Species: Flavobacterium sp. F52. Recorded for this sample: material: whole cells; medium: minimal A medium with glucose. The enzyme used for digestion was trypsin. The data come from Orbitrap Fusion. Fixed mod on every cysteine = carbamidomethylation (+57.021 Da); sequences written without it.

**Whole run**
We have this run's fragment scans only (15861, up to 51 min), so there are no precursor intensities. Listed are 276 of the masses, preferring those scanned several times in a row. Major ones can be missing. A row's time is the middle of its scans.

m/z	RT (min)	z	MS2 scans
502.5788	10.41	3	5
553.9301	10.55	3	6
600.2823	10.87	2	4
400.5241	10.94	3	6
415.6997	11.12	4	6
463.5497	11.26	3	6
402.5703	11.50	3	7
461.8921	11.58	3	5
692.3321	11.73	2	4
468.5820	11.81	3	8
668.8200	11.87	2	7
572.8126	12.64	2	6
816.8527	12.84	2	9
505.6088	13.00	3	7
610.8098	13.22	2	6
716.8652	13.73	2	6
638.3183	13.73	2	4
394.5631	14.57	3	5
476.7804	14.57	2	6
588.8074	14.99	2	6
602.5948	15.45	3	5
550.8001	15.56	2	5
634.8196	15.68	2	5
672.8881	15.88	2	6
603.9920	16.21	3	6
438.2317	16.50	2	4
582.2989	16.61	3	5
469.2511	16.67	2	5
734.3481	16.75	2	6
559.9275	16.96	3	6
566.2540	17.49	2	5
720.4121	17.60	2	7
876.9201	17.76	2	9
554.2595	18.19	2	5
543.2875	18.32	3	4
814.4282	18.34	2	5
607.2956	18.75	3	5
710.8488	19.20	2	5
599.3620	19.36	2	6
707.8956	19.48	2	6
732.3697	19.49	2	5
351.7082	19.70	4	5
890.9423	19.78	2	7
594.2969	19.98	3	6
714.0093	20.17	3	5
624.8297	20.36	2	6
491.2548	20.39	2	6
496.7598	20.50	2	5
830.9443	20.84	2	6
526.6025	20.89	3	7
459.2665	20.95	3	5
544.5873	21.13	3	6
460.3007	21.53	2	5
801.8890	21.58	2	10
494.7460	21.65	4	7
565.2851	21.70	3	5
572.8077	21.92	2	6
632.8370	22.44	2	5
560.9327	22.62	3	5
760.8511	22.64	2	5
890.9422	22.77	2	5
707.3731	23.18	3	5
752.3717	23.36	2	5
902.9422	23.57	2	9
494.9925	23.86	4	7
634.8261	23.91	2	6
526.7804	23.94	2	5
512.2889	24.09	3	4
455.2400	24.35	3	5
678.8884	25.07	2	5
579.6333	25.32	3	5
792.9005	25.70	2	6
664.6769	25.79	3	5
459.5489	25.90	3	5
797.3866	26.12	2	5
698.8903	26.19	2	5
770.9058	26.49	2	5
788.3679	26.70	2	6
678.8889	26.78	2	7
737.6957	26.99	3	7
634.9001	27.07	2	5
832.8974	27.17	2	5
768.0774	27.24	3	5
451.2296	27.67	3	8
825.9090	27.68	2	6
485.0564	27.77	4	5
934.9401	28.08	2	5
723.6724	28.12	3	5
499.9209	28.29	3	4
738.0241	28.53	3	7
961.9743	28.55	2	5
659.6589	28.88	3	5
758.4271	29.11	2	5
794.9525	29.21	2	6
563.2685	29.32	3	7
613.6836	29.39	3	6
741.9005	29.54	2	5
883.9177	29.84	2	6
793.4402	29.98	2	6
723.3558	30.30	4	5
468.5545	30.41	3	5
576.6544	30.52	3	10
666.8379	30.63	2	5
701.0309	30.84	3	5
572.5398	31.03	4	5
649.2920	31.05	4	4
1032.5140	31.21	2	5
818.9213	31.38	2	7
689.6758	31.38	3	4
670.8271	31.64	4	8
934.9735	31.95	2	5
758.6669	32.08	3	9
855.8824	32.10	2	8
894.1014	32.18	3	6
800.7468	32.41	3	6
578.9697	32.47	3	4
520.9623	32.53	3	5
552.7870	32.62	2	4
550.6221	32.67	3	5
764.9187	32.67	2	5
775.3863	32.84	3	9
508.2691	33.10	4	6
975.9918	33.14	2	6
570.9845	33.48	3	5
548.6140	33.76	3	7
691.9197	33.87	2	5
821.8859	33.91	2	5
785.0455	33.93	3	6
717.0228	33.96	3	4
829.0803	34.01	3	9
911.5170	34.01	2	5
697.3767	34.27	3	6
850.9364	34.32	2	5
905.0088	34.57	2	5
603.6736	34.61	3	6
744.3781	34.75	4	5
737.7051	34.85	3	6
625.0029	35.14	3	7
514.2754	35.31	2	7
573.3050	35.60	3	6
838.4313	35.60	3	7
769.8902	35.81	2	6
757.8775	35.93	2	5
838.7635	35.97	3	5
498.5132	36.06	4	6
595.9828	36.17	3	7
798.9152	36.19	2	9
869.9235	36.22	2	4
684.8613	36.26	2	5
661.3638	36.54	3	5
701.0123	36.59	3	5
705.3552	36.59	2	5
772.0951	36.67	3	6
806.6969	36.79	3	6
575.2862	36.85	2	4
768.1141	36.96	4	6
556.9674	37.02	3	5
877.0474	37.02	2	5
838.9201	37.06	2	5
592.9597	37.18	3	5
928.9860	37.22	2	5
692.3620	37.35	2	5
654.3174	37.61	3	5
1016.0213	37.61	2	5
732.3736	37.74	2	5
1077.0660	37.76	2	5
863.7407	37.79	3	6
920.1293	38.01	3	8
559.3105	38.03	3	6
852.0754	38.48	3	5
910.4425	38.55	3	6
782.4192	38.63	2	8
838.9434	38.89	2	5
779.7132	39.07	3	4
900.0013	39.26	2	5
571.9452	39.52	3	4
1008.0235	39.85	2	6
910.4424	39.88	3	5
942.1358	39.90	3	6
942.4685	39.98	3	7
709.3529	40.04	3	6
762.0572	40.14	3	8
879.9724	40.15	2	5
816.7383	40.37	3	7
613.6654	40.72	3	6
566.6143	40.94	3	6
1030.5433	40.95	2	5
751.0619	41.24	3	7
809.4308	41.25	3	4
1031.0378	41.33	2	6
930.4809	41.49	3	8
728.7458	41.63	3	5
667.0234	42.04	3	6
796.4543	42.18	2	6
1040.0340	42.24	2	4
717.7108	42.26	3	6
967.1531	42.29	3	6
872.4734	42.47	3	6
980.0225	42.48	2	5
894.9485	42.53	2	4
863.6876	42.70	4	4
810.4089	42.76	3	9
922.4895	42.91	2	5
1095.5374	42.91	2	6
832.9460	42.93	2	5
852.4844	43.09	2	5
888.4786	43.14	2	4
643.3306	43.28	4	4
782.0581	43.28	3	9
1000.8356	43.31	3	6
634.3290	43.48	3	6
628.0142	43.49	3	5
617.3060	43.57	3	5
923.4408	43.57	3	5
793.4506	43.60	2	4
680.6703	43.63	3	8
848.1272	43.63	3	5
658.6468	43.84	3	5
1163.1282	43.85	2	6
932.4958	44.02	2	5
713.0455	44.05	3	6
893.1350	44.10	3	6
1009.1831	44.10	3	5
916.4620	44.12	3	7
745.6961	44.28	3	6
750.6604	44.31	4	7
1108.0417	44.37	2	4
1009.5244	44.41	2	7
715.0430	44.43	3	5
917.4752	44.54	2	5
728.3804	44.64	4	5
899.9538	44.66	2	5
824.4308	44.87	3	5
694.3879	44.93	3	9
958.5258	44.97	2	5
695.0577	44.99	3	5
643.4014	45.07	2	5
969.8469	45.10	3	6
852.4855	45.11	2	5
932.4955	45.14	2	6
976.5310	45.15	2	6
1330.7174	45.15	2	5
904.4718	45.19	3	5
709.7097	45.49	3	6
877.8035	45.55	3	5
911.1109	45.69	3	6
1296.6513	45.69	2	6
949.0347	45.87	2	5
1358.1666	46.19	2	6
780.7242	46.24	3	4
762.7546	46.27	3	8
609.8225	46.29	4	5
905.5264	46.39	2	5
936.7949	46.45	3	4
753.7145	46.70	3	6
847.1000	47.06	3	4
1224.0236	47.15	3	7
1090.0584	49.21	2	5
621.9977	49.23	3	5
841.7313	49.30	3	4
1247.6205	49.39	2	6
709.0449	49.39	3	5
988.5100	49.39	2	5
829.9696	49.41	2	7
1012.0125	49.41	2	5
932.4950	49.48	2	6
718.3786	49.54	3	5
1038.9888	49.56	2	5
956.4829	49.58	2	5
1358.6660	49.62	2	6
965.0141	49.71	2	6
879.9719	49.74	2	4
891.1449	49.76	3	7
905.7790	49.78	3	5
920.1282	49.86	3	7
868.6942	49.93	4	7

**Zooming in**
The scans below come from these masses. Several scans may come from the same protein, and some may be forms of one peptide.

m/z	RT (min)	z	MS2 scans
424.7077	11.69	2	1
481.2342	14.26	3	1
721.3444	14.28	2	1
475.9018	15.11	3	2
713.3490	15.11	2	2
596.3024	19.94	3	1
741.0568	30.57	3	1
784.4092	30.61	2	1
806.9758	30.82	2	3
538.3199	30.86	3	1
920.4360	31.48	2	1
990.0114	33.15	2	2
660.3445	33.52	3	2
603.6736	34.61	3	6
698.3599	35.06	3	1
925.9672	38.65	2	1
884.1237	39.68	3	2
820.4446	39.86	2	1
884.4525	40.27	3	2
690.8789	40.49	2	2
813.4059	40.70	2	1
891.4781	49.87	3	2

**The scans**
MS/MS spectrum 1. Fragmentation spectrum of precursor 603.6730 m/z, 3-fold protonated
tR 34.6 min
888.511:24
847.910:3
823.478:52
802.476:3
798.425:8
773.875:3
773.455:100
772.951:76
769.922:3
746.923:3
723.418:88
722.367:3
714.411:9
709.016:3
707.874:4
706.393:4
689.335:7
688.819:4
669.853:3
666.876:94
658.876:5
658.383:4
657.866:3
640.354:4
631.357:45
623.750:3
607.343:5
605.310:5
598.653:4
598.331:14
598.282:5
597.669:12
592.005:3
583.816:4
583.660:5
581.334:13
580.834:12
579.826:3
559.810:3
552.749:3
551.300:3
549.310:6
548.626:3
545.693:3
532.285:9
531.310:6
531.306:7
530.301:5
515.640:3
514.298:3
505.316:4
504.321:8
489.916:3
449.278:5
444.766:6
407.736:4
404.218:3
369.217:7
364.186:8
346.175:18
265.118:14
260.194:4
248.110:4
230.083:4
Rank 1: YTVIATGSKPSSLPFIK
Estimated probability: 99%
Competing matches: none found
Protein: Dihydrolipoyl dehydrogenase (SAMN02927916_1780, A0ABY0LPA3, Flavobacterium anhuiense)
Fragment matches:
  260.194 y2+
  504.321 y4+
  888.511 y8+
  444.766 y8++
  580.834 y11++
  631.357 y12++
  666.876 y13++
  723.418 y14++
  772.951 y15++
  515.640 y15+++
  823.478 y16++
  265.118 b2+
  364.186 b3+
  773.455 y7-H2O+
  657.866 y13-H2O++
  714.411 y14-H2O++
  346.175 b3-H2O+
  530.301 b5-H2O+
  597.669 parent-H2O+++
  581.334 y11++ M+1

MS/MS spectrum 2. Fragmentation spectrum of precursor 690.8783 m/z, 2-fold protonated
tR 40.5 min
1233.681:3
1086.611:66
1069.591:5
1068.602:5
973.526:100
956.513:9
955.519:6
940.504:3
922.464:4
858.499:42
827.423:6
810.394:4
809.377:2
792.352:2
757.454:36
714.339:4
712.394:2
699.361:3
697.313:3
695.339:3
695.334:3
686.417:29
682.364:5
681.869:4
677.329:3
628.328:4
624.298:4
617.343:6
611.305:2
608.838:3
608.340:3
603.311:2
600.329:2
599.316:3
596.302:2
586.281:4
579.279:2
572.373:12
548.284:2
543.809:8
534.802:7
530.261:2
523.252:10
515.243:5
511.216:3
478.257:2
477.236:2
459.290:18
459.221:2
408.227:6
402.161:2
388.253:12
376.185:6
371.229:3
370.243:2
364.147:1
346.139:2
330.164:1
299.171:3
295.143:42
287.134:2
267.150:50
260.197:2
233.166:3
Rank 1: FFIDTANLAQIK
Estimated probability: 99%
Competing matches: none found
Protein: Probable transaldolase (tal, A0A444W5G4, Flavobacterium anhuiense)
Fragment matches:
  260.197 y2+
  388.253 y3+
  459.290 y4+
  572.373 y5+
  686.417 y6+
  757.454 y7+
  858.499 y8+
  973.526 y9+
  1086.611 y10+
  543.809 y10++
  1233.681 y11+
  617.343 y11++
  295.143 b2+
  408.227 b3+
  523.252 b4+
  624.298 b5+
  695.339 b6+
  809.377 b7+
  922.464 b8+
  370.243 y3-H2O+
  371.229 y3-NH3+
  955.519 y9-H2O+
  478.257 y9-H2O++
  1068.602 y10-H2O+
  1069.591 y10-NH3+
  534.802 y10-H2O++
  608.340 y11-H2O++
  677.329 b6-H2O+
  792.352 b7-NH3+
  267.150 a2+
  596.302 a5+
  681.869 parent-H2O++
  682.364 parent-NH3++
  287.134 int TAN
  299.171 int ANL
  330.164 int IDT
  376.185 int FID
  402.161 int DTAN
  608.838 y11-H2O++ M+1

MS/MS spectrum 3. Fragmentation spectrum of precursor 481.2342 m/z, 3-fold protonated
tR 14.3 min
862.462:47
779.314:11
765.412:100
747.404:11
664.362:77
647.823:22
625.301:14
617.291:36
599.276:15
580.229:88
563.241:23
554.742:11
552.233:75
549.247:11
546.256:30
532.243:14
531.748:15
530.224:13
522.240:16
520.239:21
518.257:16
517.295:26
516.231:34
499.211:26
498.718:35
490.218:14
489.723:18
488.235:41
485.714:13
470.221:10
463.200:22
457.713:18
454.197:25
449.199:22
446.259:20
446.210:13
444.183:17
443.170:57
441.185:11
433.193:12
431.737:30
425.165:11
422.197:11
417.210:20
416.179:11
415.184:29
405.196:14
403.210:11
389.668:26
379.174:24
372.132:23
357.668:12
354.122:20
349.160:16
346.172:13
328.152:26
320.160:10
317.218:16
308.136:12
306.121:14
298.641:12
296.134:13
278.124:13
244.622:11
Rank 1: M(ox)SHAHPTFAEAVK
Estimated probability: 99%
Competing matches: none found
Protein: Dihydrolipoyl dehydrogenase (SAMN02927916_1780, A0ABY0LPA3, Flavobacterium anhuiense)
Fragment matches:
  317.218 y3+
  446.259 y4+
  517.295 y5+
  664.362 y6+
  765.412 y7+
  862.462 y8+
  431.737 y8++
  403.210 y11+++
  647.823 y12++
  372.132 b3+
  443.170 b4+
  580.229 b5+
  389.668 b7++
  463.200 b8++
  498.718 b9++
  563.241 b10++
  747.404 y7-H2O+
  308.136 b3-CH4SO+
  354.122 b3-H2O+
  425.165 b4-H2O+
  516.231 b5-CH4SO+
  454.197 b8-H2O++
  552.233 a5+
  278.124 int SHA-H2O
  296.134 int SHA
  320.160 int TFA
  346.172 int PTF
  417.210 int PTFA
  433.193 int SHAH
  449.199 int TFAE
  546.256 int PTFAE
  617.291 int PTFAEA

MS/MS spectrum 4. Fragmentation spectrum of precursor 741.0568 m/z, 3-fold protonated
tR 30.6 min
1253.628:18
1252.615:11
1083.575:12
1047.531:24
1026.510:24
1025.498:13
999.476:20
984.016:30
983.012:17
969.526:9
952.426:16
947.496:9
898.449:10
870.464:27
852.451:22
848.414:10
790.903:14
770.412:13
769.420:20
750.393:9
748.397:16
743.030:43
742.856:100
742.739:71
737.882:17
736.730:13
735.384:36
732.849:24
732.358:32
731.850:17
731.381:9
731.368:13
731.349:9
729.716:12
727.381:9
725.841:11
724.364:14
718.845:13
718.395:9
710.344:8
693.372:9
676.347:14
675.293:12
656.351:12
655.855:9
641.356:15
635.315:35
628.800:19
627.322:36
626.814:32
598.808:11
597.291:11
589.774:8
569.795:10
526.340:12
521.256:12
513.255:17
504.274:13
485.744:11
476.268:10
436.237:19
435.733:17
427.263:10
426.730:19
Rank 1: KQAVVDQTVGGINYLMDKNK
Estimated probability: 99%
Competing matches: none found
Protein: Dihydrolipoyl dehydrogenase (SAMN02927916_1780, A0ABY0LPA3, Flavobacterium anhuiense)
Fragment matches:
  504.274 y4+
  635.315 y5+
  748.397 y6+
  1025.498 y8+
  513.255 y8++
  569.795 y9++
  1252.615 y11+
  626.814 y11++
  676.347 y12++
  790.903 y14++
  848.414 y15++
  947.496 y17++
  983.012 y18++
  427.263 b4+
  526.340 b5+
  641.356 b6+
  769.420 b7+
  870.464 b8+
  435.733 b8++
  969.526 b9+
  1083.575 b11+
  655.855 b13++
  731.381 y6-NH3+
  852.451 b8-H2O+
  426.730 b8-H2O++
  476.268 b9-H2O++
  735.384 parent-NH3+++

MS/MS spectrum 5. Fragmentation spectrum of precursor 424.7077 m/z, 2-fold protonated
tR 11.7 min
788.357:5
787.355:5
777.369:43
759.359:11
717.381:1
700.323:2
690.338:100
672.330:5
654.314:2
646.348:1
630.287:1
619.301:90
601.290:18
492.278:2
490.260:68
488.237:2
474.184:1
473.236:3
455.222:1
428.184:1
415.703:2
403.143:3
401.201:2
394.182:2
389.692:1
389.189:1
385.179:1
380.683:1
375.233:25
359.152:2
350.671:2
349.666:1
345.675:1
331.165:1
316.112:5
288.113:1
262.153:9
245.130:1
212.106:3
Rank 1: ASAEDISR
Estimated probability: 99%
Competing matches: none found
Protein: Dihydrolipoyl dehydrogenase (SAMN02927916_1780, A0ABY0LPA3, Flavobacterium anhuiense)
Fragment matches:
  262.153 y2+
  375.233 y3+
  490.260 y4+
  619.301 y5+
  690.338 y6+
  345.675 y6++
  777.369 y7+
  389.189 y7++
  359.152 b4+
  474.184 b5+
  473.236 y4-NH3+
  601.290 y5-H2O+
  672.330 y6-H2O+
  759.359 y7-H2O+
  415.703 parent-H2O++
  316.112 int AED
  403.143 int SAED

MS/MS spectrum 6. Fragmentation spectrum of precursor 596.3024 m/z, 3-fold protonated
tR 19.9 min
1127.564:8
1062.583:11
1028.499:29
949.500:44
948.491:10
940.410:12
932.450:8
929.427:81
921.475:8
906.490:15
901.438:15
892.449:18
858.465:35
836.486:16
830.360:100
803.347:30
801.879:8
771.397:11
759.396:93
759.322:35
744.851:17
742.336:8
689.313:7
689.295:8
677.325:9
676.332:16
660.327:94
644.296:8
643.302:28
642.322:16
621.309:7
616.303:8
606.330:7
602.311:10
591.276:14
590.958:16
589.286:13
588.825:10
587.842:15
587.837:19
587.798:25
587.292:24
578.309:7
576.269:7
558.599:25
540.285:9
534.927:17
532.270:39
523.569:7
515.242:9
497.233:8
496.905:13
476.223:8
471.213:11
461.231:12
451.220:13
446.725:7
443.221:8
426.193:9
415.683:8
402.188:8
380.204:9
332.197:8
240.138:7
Rank 1: SVERN(deam)GDAVVVQAENAK
Estimated probability: 90%
Competing matches: none found
Protein: Dihydrolipoyl dehydrogenase (SAMN02927916_1780, A0ABY0LPA3, Flavobacterium anhuiense)
Fragment matches:
  461.231 y4+
  532.270 y5+
  660.327 y6+
  759.396 y7+
  380.204 y7++
  858.465 y8+
  644.296 b6+
  759.322 b7+
  830.360 b8+
  415.683 b8++
  929.427 b9+
  1028.499 b10+
  1127.564 b11+
  443.221 y4-H2O+
  515.242 y5-NH3+
  642.322 y6-H2O+
  643.302 y6-NH3+
  616.303 a6+
  901.438 a9+

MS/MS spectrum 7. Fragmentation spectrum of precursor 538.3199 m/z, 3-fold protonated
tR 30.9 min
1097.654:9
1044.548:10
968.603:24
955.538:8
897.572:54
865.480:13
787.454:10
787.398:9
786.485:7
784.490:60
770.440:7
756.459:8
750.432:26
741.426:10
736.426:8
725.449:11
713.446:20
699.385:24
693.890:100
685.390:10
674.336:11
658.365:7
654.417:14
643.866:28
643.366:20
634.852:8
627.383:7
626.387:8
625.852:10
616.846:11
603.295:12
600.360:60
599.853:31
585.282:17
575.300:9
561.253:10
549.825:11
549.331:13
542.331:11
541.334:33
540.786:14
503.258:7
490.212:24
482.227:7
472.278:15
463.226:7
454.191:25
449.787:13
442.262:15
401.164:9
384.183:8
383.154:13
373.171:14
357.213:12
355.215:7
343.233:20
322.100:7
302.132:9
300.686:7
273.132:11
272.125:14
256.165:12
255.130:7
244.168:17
Rank 1: IITSTEALALKEVPK
Estimated probability: 99%
Competing matches: none found
Protein: Dihydrolipoyl dehydrogenase (SAMN02927916_1780, A0ABY0LPA3, Flavobacterium anhuiense)
Fragment matches:
  244.168 y2+
  343.233 y3+
  472.278 y4+
  600.360 y5+
  300.686 y5++
  713.446 y6+
  784.490 y7+
  897.572 y8+
  968.603 y9+
  1097.654 y10+
  549.331 y10++
  599.853 y11++
  643.366 y12++
  693.890 y13++
  750.432 y14++
  685.390 b13++
  634.852 y12-NH3++
  741.426 y14-H2O++
  256.165 int ALA
  302.132 int TEA
  357.213 int KEV
  442.262 int ALKE
  643.866 y12++ M+1

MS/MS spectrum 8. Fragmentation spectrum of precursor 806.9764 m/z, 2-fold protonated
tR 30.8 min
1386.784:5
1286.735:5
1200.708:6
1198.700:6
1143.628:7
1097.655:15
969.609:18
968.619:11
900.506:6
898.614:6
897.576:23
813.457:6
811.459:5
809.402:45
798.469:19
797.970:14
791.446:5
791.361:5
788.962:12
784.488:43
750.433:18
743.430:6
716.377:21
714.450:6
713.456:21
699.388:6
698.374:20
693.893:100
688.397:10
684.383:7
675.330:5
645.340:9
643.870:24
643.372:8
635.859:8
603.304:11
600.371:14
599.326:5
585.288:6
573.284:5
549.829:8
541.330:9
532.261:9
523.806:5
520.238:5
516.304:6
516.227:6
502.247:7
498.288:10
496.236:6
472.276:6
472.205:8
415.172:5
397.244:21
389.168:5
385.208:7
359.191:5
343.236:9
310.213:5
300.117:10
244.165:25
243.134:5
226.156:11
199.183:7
Same neutral mass as scan 7, at another charge and at about the same time. The peaks in common include scan 7's y6+, y7+, y8+, y9+, y10+, y12++, y13++ and y14++.
Rank 1: IITSTEALALKEVPK
Estimated probability: 99%
Competing matches: none found
Protein: Dihydrolipoyl dehydrogenase (SAMN02927916_1780, A0ABY0LPA3, Flavobacterium anhuiense)
Fragment matches:
  244.165 y2+
  343.236 y3+
  472.276 y4+
  600.371 y5+
  713.456 y6+
  784.488 y7+
  897.576 y8+
  968.619 y9+
  1097.655 y10+
  1198.700 y11+
  643.372 y12++
  1386.784 y13+
  693.893 y13++
  750.433 y14++
  516.304 b5+
  645.340 b6+
  716.377 b7+
  900.506 b9+
  635.859 b12++
  226.156 y2-H2O+
  310.213 b3-H2O+
  397.244 b4-H2O+
  498.288 b5-H2O+
  698.374 b7-H2O+
  811.459 b8-H2O+
  199.183 a2+
  797.970 parent-H2O++
  798.469 parent-NH3++
  385.208 int EALA
  389.168 int STEA

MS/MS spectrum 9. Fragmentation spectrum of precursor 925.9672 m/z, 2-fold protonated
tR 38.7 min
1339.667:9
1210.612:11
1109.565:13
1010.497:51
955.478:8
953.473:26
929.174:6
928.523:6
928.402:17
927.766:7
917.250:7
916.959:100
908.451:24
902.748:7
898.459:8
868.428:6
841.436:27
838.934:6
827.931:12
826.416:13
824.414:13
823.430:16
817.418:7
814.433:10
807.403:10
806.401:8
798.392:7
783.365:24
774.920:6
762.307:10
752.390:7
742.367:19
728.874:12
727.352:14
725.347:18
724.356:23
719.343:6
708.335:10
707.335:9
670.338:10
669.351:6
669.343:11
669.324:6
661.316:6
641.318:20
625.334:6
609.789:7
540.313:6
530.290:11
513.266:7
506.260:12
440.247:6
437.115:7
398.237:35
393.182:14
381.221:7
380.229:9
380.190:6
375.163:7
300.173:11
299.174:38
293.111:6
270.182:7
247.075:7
Rank 1: QAVVDQTVGGINYLMDK
Estimated probability: 99%
Competing matches: none found
Protein: Dihydrolipoyl dehydrogenase (SAMN02927916_1780, A0ABY0LPA3, Flavobacterium anhuiense)
Fragment matches:
  393.182 y3+
  506.260 y4+
  669.324 y5+
  783.365 y6+
  953.473 y8+
  1010.497 y9+
  1109.565 y10+
  1210.612 y11+
  727.352 y13++
  826.416 y15++
  299.174 b3+
  398.237 b4+
  513.266 b5+
  641.318 b6+
  742.367 b7+
  841.436 b8+
  898.459 b9+
  955.478 b10+
  375.163 y3-H2O+
  661.316 y12-NH3++
  817.418 y15-H2O++
  380.229 b4-H2O+
  724.356 b7-H2O+
  725.347 b7-NH3+
  823.430 b8-H2O+
  824.414 b8-NH3+
  916.959 parent-H2O++
  247.075 int MD
  270.182 int AVV

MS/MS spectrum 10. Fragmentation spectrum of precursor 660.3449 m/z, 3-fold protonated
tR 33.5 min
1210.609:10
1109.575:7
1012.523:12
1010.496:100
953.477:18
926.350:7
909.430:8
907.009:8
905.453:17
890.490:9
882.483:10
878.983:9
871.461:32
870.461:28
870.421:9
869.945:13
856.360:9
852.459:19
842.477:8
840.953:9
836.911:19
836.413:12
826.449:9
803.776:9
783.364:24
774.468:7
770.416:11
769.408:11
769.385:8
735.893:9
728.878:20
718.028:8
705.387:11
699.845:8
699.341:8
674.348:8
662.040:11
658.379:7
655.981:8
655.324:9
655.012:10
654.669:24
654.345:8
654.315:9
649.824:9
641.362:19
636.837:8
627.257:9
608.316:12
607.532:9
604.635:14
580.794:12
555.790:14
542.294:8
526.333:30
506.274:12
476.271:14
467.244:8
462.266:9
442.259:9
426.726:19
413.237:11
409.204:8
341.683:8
Compared with scan 9, the neutral mass is about 128.09 Da heavier. The peaks in common include that scan's y6+, y8+, y9+, y10+ and y11+. Moved by the same mass: scan 9's b4+ to 526.333 (b5+ here), b5+ to 641.362 (b6+ here), b6+ to 769.408 (b7+ here), b7+ to 870.461 (b8+ here).
Rank 1: KQAVVDQTVGGINYLMDK
Estimated probability: 99%
Competing matches: none found
Protein: Dihydrolipoyl dehydrogenase (SAMN02927916_1780, A0ABY0LPA3, Flavobacterium anhuiense)
Fragment matches:
  506.274 y4+
  783.364 y6+
  953.477 y8+
  1010.496 y9+
  1109.575 y10+
  1210.609 y11+
  526.333 b5+
  641.362 b6+
  769.408 b7+
  870.461 b8+
  542.294 b11++
  852.459 b8-H2O+
  426.726 b8-H2O++
  476.271 b9-H2O++
  728.878 b14-NH3++
  842.477 a8+
  654.345 parent-H2O+++
  654.669 parent-NH3+++

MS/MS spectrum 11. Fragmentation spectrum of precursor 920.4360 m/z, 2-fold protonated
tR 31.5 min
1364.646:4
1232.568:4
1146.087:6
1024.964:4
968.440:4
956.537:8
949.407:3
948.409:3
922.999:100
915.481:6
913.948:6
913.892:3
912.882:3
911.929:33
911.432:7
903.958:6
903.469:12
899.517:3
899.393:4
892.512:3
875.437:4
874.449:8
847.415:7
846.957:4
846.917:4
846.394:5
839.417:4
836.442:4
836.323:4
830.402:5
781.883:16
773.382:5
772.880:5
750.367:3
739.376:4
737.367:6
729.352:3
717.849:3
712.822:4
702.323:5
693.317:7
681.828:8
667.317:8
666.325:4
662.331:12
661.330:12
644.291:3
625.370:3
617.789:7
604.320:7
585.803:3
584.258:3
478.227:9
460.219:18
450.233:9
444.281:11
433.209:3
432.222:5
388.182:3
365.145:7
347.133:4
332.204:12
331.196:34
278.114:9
Rank 1: YNSLGGTCLNVGCIPSK
Estimated probability: 99%
Competing matches: none found
Protein: Dihydrolipoyl dehydrogenase (SAMN02927916_1780, A0ABY0LPA3, Flavobacterium anhuiense)
Fragment matches:
  331.196 y3+
  444.281 y4+
  604.320 y5+
  661.330 y6+
  874.449 y8+
  681.828 y13++
  781.883 y15++
  278.114 b2+
  365.145 b3+
  478.227 b4+
  693.317 b7+
  729.352 y14-H2O++
  772.880 y15-H2O++
  773.382 y15-NH3++
  830.402 y16-NH3++
  347.133 b3-H2O+
  460.219 b4-H2O+
  836.323 b8-NH3+
  948.409 b9-H2O+
  949.407 b9-NH3+
  450.233 a4+
  911.432 parent-H2O++
  911.929 parent-NH3++

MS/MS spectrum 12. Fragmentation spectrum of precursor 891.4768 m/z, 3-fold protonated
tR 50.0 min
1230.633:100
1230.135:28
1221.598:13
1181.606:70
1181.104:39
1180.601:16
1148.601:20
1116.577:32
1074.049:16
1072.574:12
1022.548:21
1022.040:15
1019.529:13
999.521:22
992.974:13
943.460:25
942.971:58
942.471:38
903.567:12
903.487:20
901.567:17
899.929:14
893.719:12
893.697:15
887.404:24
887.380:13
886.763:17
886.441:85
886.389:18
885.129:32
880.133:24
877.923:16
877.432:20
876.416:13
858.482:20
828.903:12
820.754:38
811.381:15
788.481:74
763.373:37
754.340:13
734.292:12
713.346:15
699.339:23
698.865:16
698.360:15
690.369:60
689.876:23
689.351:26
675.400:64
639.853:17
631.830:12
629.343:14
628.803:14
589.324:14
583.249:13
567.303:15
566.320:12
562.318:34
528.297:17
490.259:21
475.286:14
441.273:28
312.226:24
Rank 1: unassigned
Part of the spectrum fits: VIVESTGEAHISATFNNIIISLTNK (3+, m/z 891.14): b3+ 312.226, b4+ 441.273, y4+ 475.286, y5+ 562.318, y6+ 675.400, y8+ 901.567

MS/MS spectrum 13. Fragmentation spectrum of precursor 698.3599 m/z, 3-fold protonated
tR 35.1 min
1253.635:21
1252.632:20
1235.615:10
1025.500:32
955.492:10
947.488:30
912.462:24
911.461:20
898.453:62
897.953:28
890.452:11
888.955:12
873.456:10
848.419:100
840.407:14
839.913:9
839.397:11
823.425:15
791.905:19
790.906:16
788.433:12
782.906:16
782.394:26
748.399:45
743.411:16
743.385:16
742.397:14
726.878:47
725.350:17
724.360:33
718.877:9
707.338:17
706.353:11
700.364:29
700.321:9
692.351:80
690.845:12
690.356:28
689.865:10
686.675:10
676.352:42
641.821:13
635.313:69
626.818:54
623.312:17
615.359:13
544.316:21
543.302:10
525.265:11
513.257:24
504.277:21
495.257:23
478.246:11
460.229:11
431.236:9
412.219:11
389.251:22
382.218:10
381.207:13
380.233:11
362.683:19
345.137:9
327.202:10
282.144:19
Against scan 4, this peptide measures about 128.09 Da lighter. Recurring here: that scan's y6+, y8+, y11+, y11++, y12++, y14++, y15++ and y17++.
Rank 1: QAVVDQTVGGINYLMDKNK
Estimated probability: 99%
Competing matches: none found
Protein: Dihydrolipoyl dehydrogenase (SAMN02927916_1780, A0ABY0LPA3, Flavobacterium anhuiense)
Fragment matches:
  389.251 y3+
  504.277 y4+
  635.313 y5+
  748.399 y6+
  911.461 y7+
  1025.500 y8+
  1252.632 y11+
  626.818 y11++
  676.352 y12++
  726.878 y13++
  790.906 y14++
  848.419 y15++
  897.953 y16++
  947.488 y17++
  898.453 b9+
  1235.615 y11-NH3+
  782.394 y14-NH3++
  839.913 y15-NH3++
  888.955 y16-H2O++
  282.144 b3-NH3+
  495.257 b5-H2O+
  623.312 b6-H2O+
  724.360 b7-H2O+
  725.350 b7-NH3+
  823.425 b8-H2O+
  692.351 parent-H2O+++
  327.202 int VGGI
  345.137 int DQT
  840.407 y15-NH3++ M+1
  1253.635 y11+ M+1

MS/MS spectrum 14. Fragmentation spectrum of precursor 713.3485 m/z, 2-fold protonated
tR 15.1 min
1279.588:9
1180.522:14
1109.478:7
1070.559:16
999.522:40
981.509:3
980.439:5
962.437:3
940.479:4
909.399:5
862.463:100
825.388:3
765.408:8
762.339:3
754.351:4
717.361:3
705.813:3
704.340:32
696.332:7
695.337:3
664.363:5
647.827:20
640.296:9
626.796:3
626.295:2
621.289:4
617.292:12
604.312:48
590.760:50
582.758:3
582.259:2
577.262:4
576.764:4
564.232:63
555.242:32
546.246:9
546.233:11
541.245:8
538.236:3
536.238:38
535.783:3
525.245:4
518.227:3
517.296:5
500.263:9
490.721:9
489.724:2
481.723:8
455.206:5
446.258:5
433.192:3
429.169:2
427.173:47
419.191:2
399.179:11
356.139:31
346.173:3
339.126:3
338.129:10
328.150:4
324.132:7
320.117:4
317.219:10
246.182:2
Against scan 3, this peptide measures about 16.00 Da lighter. Shared peaks include that scan's y3+, y4+, y5+, y6+, y7+, y8+ and y12++. Moved by the same mass, divided by the ion's charge: scan 3's b3+ to 356.139, b4+ to 427.173, b5+ to 564.232, b8++ to 455.206, b9++ to 490.721.
Rank 1: MSHAHPTFAEAVK
Estimated probability: 99%
Competing matches: none found
Protein: Dihydrolipoyl dehydrogenase (SAMN02927916_1780, A0ABY0LPA3, Flavobacterium anhuiense)
Fragment matches:
  246.182 y2+
  317.219 y3+
  446.258 y4+
  517.296 y5+
  664.363 y6+
  765.408 y7+
  862.463 y8+
  999.522 y9+
  500.263 y9++
  1070.559 y10+
  535.783 y10++
  604.312 y11++
  647.827 y12++
  356.139 b3+
  427.173 b4+
  564.232 b5+
  762.339 b7+
  909.399 b8+
  455.206 b8++
  980.439 b9+
  490.721 b9++
  1109.478 b10+
  555.242 b10++
  1180.522 b11+
  590.760 b11++
  1279.588 b12+
  640.296 b12++
  981.509 y9-H2O+
  338.129 b3-H2O+
  399.179 a4+
  536.238 a5+
  704.340 parent-H2O++
  346.173 int PTF
  419.191 int FAEA
  433.192 int SHAH
  617.292 int PTFAEA

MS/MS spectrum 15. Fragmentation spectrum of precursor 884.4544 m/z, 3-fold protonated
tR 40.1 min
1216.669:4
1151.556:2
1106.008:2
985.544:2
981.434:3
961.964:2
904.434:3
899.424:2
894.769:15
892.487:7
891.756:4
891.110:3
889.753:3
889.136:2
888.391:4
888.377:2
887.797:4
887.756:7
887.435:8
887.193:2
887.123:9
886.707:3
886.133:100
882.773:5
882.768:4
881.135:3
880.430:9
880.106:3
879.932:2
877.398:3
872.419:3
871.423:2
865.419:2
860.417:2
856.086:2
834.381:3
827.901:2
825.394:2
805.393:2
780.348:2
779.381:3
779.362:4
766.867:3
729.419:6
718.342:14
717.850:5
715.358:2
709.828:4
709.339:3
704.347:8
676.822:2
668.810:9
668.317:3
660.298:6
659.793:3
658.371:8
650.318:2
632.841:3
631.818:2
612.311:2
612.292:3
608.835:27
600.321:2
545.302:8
Rank 1: GQVEVNDHLQTN(deam)VPNIYAIGDVVR
Estimated probability: 20%
Competing matches: GQVEVN(deam)DHLQTNVPNIYAIGDVVR (20%); GQ(deam)VEVNDHLQTNVPNIYAIGDVVR (5%); GQVEVNDHLQ(deam)TNVPNIYAIGDVVR (5%); none of these (50%)
Protein: Dihydrolipoyl dehydrogenase (SAMN02927916_1780, A0ABY0LPA3, Flavobacterium anhuiense), if the peptide is right
Fragment matches under the best match:
  545.302 y5+
  729.419 y7+
  892.487 y8+
  1216.669 y11+
  608.835 y11++
  658.371 y12++
  668.810 b12++
  718.342 b13++
  766.867 b14++
  880.430 b16++
  961.964 b17++
  600.321 y11-NH3++
  660.298 b12-NH3++
  709.339 b13-H2O++
  709.828 b13-NH3++
  871.423 b16-H2O++

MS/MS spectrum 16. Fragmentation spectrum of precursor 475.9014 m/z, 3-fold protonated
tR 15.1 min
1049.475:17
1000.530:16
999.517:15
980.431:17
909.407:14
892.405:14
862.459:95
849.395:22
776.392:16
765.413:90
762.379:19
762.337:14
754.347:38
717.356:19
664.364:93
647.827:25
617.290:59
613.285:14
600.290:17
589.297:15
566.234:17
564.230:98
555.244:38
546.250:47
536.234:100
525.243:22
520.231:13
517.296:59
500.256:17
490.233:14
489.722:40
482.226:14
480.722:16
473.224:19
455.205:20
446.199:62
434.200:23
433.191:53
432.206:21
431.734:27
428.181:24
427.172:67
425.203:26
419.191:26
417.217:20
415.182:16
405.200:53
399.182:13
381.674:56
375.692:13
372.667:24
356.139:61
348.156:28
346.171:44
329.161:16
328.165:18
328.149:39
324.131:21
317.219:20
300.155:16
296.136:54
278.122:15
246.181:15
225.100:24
Same neutral mass as scan 14, at another charge and at about the same time. Recurring here: that scan's y2+, y3+, y5+, y6+, y7+, y8+, y9+ and y12++.
Rank 1: MSHAHPTFAEAVK
Estimated probability: 99%
Competing matches: none found
Protein: Dihydrolipoyl dehydrogenase (SAMN02927916_1780, A0ABY0LPA3, Flavobacterium anhuiense)
Fragment matches:
  246.181 y2+
  317.219 y3+
  517.296 y5+
  664.364 y6+
  765.413 y7+
  862.459 y8+
  431.734 y8++
  999.517 y9+
  647.827 y12++
  356.139 b3+
  427.172 b4+
  564.230 b5+
  762.337 b7+
  381.674 b7++
  909.407 b8+
  455.205 b8++
  980.431 b9+
  555.244 b10++
  372.667 b7-H2O++
  446.199 b8-H2O++
  546.250 b10-H2O++
  328.149 a3+
  399.182 a4+
  536.234 a5+
  225.100 int SH
  278.122 int SHA-H2O
  296.136 int SHA
  300.155 int EAV
  348.156 int FAE
  419.191 int FAEA
  433.191 int SHAH
  617.290 int PTFAEA

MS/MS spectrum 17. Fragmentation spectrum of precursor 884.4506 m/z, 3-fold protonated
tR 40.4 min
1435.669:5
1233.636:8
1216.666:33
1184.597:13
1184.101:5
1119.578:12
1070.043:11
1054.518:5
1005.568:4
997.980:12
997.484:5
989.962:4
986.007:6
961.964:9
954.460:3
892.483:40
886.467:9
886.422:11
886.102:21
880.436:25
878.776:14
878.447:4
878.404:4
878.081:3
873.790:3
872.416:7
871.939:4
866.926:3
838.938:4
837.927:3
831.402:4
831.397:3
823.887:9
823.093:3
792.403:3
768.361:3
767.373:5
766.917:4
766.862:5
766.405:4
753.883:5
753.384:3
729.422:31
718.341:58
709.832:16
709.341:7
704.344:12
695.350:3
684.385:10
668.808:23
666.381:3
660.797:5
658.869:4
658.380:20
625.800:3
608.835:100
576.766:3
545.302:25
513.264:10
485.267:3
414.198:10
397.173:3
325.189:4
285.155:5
Rank 1: GQVEVNDHLQTN(deam)VPNIYAIGDVVR
Estimated probability: 60%
Competing matches: GQVEVN(deam)DHLQTNVPNIYAIGDVVR (30%); GQVEVNDHLQ(deam)TNVPNIYAIGDVVR (10%)
Protein: Dihydrolipoyl dehydrogenase (SAMN02927916_1780, A0ABY0LPA3, Flavobacterium anhuiense)
Fragment matches under the best match:
  545.302 y5+
  658.380 y6+
  729.422 y7+
  892.483 y8+
  1005.568 y9+
  1216.666 y11+
  608.835 y11++
  766.405 y14++
  1070.043 y19++
  1119.578 y20++
  1184.101 y21++
  1233.636 y22++
  285.155 b3+
  414.198 b4+
  513.264 b5+
  668.808 b12++
  1435.669 b13+
  718.341 b13++
  766.862 b14++
  823.887 b15++
  880.436 b16++
  961.964 b17++
  997.484 b18++
  397.173 b4-NH3+
  709.341 b13-H2O++
  709.832 b13-NH3++
  485.267 a5+
  878.447 parent-H2O+++
  878.776 parent-NH3+++
  1184.597 y21++ M+1

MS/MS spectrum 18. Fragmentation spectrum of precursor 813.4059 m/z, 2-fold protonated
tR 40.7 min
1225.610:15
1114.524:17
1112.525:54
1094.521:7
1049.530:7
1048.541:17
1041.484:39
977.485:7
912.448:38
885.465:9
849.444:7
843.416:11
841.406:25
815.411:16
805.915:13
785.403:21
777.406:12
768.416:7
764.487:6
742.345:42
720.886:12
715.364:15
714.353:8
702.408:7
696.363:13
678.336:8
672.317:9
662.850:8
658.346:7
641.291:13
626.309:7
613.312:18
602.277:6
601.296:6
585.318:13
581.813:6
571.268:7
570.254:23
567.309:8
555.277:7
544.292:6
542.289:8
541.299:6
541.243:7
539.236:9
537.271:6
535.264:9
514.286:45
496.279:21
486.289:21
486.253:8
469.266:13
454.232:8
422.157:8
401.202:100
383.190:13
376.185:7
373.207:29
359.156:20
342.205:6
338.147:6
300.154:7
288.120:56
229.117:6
Rank 1: TADLIAEAVTAM(ox)EFK
Estimated probability: 99%
Competing matches: none found
Protein: Dihydrolipoyl dehydrogenase (SAMN02927916_1780, A0ABY0LPA3, Flavobacterium anhuiense)
Fragment matches:
  570.254 y4+
  641.291 y5+
  742.345 y6+
  841.406 y7+
  912.448 y8+
  1041.484 y9+
  1112.525 y10+
  1225.610 y11+
  613.312 y11++
  288.120 b3+
  401.202 b4+
  514.286 b5+
  585.318 b6+
  714.353 b7+
  785.403 b8+
  777.406 y7-CH4SO+
  977.485 y9-CH4SO+
  1094.521 y10-H2O+
  383.190 b4-H2O+
  496.279 b5-H2O+
  567.309 b6-H2O+
  696.363 b7-H2O+
  373.207 a4+
  486.289 a5+
  229.117 int DL
  300.154 int ADL

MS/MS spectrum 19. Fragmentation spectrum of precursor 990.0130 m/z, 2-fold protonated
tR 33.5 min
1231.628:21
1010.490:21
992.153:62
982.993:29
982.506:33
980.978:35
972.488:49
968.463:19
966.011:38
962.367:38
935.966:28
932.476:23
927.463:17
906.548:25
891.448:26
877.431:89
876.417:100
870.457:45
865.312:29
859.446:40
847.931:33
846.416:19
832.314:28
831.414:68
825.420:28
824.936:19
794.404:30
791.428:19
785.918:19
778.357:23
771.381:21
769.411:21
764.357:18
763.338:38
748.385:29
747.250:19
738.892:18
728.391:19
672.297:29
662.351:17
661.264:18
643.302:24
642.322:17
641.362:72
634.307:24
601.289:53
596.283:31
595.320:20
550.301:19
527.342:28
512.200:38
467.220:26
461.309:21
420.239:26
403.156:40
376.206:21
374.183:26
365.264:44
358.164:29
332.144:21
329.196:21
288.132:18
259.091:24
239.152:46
The same neutral mass as scan 10, at another charge and at about the same time. Recurring here: that scan's b6+, b7+, b8+ and y9+.
Rank 1: KQAVVDQTVGGINYLMDK
Estimated probability: 90%
Competing matches: none found
Protein: Dihydrolipoyl dehydrogenase (SAMN02927916_1780, A0ABY0LPA3, Flavobacterium anhuiense)
Fragment matches:
  1010.490 y9+
  641.362 b6+
  769.411 b7+
  870.457 b8+
  859.446 b16++
  239.152 b2-H2O+
  728.391 b14-H2O++

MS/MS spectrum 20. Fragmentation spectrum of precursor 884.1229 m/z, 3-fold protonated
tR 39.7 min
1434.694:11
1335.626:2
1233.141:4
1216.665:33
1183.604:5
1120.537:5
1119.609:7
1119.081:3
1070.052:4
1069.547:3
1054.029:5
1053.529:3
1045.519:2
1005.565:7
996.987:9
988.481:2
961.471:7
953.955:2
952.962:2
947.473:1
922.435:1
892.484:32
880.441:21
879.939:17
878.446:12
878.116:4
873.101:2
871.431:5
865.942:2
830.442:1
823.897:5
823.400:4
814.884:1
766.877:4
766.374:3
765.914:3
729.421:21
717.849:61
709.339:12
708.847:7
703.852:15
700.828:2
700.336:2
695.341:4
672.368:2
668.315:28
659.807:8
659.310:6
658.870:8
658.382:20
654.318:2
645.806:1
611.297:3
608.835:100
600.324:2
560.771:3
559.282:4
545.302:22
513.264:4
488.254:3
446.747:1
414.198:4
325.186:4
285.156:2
Rank 1: GQVEVNDHLQTNVPNIYAIGDVVR
Estimated probability: 99%
Competing matches: none found
Protein: Dihydrolipoyl dehydrogenase (SAMN02927916_1780, A0ABY0LPA3, Flavobacterium anhuiense)
Fragment matches:
  545.302 y5+
  658.382 y6+
  729.421 y7+
  892.484 y8+
  446.747 y8++
  1005.565 y9+
  1119.609 y10+
  1216.665 y11+
  608.835 y11++
  765.914 y14++
  1069.547 y19++
  1119.081 y20++
  1183.604 y21++
  1233.141 y22++
  285.156 b3+
  414.198 b4+
  513.264 b5+
  1120.537 b10+
  560.771 b10++
  611.297 b11++
  1335.626 b12+
  668.315 b12++
  1434.694 b13+
  717.849 b13++
  766.374 b14++
  823.400 b15++
  879.939 b16++
  961.471 b17++
  996.987 b18++
  1053.529 b19++
  600.324 y11-NH3++
  659.310 b12-H2O++
  659.807 b12-NH3++
  708.847 b13-H2O++
  709.339 b13-NH3++
  814.884 b15-NH3++
  871.431 b16-NH3++
  952.962 b17-NH3++
  988.481 b18-NH3++
  878.116 parent-H2O+++
  878.446 parent-NH3+++
  325.186 int PNI
  559.282 int PNIYA
  672.368 int PNIYAI
  766.877 b14++ M+1
  823.897 b15++ M+1
  880.441 b16++ M+1
  1054.029 b19++ M+1
  1070.052 y19++ M+1

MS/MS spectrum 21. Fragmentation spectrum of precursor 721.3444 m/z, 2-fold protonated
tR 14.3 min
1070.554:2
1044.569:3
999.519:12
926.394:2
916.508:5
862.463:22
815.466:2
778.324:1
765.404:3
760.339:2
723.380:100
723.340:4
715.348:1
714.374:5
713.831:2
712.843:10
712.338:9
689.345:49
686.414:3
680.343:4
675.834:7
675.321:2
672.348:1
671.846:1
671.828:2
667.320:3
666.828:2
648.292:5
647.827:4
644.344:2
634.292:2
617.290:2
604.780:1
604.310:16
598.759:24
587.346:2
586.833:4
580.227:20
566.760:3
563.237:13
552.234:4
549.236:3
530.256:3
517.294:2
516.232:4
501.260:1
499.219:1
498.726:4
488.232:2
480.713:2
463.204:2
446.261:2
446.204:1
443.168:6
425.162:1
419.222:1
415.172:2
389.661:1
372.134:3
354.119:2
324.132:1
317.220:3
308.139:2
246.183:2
Same neutral mass as scan 3, in a different charge state and at about the same time. The peaks in common include scan 3's b9++, b10++, y3+, y4+, y5+, y7+, y8+ and y12++.
Rank 1: M(ox)SHAHPTFAEAVK
Estimated probability: 99%
Competing matches: none found
Protein: Dihydrolipoyl dehydrogenase (SAMN02927916_1780, A0ABY0LPA3, Flavobacterium anhuiense)
Fragment matches:
  246.183 y2+
  317.220 y3+
  446.261 y4+
  517.294 y5+
  765.404 y7+
  862.463 y8+
  999.519 y9+
  1070.554 y10+
  604.310 y11++
  647.827 y12++
  372.134 b3+
  443.168 b4+
  580.227 b5+
  778.324 b7+
  463.204 b8++
  498.726 b9++
  563.237 b10++
  598.759 b11++
  648.292 b12++
  354.119 b3-H2O+
  425.162 b4-H2O+
  516.232 b5-CH4SO+
  415.172 a4+
  552.234 a5+
  689.345 parent-CH4SO++
  712.338 parent-H2O++
  712.843 parent-NH3++
  617.290 int PTFAEA

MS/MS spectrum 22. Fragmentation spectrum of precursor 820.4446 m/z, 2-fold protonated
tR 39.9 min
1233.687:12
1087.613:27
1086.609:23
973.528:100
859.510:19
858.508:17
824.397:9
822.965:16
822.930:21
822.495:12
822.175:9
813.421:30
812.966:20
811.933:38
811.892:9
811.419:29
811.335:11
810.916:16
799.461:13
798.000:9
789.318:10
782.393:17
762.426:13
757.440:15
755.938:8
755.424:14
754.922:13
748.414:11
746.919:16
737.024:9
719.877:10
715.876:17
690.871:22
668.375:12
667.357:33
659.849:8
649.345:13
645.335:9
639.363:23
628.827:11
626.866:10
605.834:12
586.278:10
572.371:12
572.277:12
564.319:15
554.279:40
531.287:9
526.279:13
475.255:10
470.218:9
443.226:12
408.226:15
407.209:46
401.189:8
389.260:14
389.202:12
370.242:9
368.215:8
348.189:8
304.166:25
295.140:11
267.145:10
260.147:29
Relative to scan 2, this peptide measures about 259.13 Da heavier. The peaks in common include scan 2's y5+, y8+, y9+, y10+ and y11+. Moved by the same mass: that scan's b2+ to 554.279 (b4+ here), b3+ to 667.357 (b5+ here), b4+ to 782.393 (b6+ here).
Rank 1: MKFFIDTANLAQIK
Estimated probability: 99%
Competing matches: none found
Protein: Probable transaldolase (tal, A0A444W5G4, Flavobacterium anhuiense)
Fragment matches:
  572.371 y5+
  858.508 y8+
  973.528 y9+
  1086.609 y10+
  1233.687 y11+
  690.871 y12++
  754.922 y13++
  260.147 b2+
  407.209 b3+
  554.279 b4+
  667.357 b5+
  782.393 b6+
  370.242 y3-H2O+
  389.202 b3-H2O+
  649.345 b5-H2O+
  526.279 a4+
  639.363 a5+
  811.933 parent-NH3++
  408.226 int FFI
  755.424 y13++ M+1
  1087.613 y10+ M+1

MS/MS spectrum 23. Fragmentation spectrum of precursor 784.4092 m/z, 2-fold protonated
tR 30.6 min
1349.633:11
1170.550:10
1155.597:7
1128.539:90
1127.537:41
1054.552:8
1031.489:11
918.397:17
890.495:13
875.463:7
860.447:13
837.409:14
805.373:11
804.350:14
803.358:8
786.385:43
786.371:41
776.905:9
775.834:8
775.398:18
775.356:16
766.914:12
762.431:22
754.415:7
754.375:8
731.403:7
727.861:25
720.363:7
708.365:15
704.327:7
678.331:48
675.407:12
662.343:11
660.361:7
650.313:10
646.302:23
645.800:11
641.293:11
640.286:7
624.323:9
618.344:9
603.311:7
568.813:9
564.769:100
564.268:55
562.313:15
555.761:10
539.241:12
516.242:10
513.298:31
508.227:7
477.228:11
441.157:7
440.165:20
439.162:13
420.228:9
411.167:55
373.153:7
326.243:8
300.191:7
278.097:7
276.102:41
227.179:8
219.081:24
Rank 1: LVGKDFAEGFTVER
Estimated probability: 99%
Competing matches: none found
Protein: Bacillithiol biosynthesis deacetylase BshB1 (SAMN02927916_2722, A0ABY0LTK0, Flavobacterium anhuiense)
Fragment matches:
  708.365 y6+
  837.409 y7+
  1170.550 y10+
  678.331 y12++
  727.861 y13++
  513.298 b5+
  660.361 b6+
  731.403 b7+
  860.447 b8+
  624.323 b12-NH3++
  775.398 parent-H2O++
Likely interfering peptide: SMGYPLNYYDNTK (2+, m/z 783.35): b2+ 219.081, b3+ 276.102, b4+ 439.162, y4+ 477.228, y5+ 640.286, y6+ 803.358, y9+ 1127.537

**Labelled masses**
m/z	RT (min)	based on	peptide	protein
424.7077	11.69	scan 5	ASAEDISR	Dihydrolipoyl dehydrogenase (A0ABY0LPA3)
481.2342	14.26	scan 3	M(ox)SHAHPTFAEAVK	Dihydrolipoyl dehydrogenase (A0ABY0LPA3)
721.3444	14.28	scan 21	M(ox)SHAHPTFAEAVK	Dihydrolipoyl dehydrogenase (A0ABY0LPA3)
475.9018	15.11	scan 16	MSHAHPTFAEAVK	Dihydrolipoyl dehydrogenase (A0ABY0LPA3)
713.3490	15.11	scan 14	MSHAHPTFAEAVK	Dihydrolipoyl dehydrogenase (A0ABY0LPA3)
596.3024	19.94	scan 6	SVERN(deam)GDAVVVQAENAK	Dihydrolipoyl dehydrogenase (A0ABY0LPA3)
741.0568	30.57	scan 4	KQAVVDQTVGGINYLMDKNK	Dihydrolipoyl dehydrogenase (A0ABY0LPA3)
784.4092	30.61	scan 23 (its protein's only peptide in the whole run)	LVGKDFAEGFTVER	Bacillithiol biosynthesis deacetylase BshB1 (A0ABY0LTK0) (rests on one peptide)
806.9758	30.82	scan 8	IITSTEALALKEVPK	Dihydrolipoyl dehydrogenase (A0ABY0LPA3)
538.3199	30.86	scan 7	IITSTEALALKEVPK	Dihydrolipoyl dehydrogenase (A0ABY0LPA3)
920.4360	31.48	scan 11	YNSLGGTCLNVGCIPSK	Dihydrolipoyl dehydrogenase (A0ABY0LPA3)
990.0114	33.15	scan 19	KQAVVDQTVGGINYLMDK	Dihydrolipoyl dehydrogenase (A0ABY0LPA3)
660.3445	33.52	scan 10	KQAVVDQTVGGINYLMDK	Dihydrolipoyl dehydrogenase (A0ABY0LPA3)
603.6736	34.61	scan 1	YTVIATGSKPSSLPFIK	Dihydrolipoyl dehydrogenase (A0ABY0LPA3)
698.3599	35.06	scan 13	QAVVDQTVGGINYLMDKNK	Dihydrolipoyl dehydrogenase (A0ABY0LPA3)
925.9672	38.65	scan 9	QAVVDQTVGGINYLMDK	Dihydrolipoyl dehydrogenase (A0ABY0LPA3)
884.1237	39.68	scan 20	GQVEVNDHLQTNVPNIYAIGDVVR	Dihydrolipoyl dehydrogenase (A0ABY0LPA3)
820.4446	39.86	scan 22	MKFFIDTANLAQIK	tal
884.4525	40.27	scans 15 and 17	GQVEVNDHLQTN(deam)VPNIYAIGDVVR (site uncertain)	Dihydrolipoyl dehydrogenase (A0ABY0LPA3)
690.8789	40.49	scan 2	FFIDTANLAQIK	tal
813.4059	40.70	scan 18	TADLIAEAVTAM(ox)EFK	Dihydrolipoyl dehydrogenase (A0ABY0LPA3)
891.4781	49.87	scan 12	unknown	-

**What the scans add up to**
- Scans 1, 3, 4, 5, 6, 7, 8, 9, 10, 11, 13, 14, 16, 17, 18, 19, 20 and 21: 12 peptides of Dihydrolipoyl dehydrogenase (SAMN02927916_1780, A0ABY0LPA3, Flavobacterium anhuiense). These scans cover residues 35-51, 88-107, 139-155, 161-175, 240-256, 293-316 and 418-453 of its 467 residues. Scan 15 may belong here too.
- Scans 2 and 22: 2 peptides of Probable transaldolase (tal, A0A444W5G4, Flavobacterium anhuiense). These scans cover residues 1-14 of its 218 residues.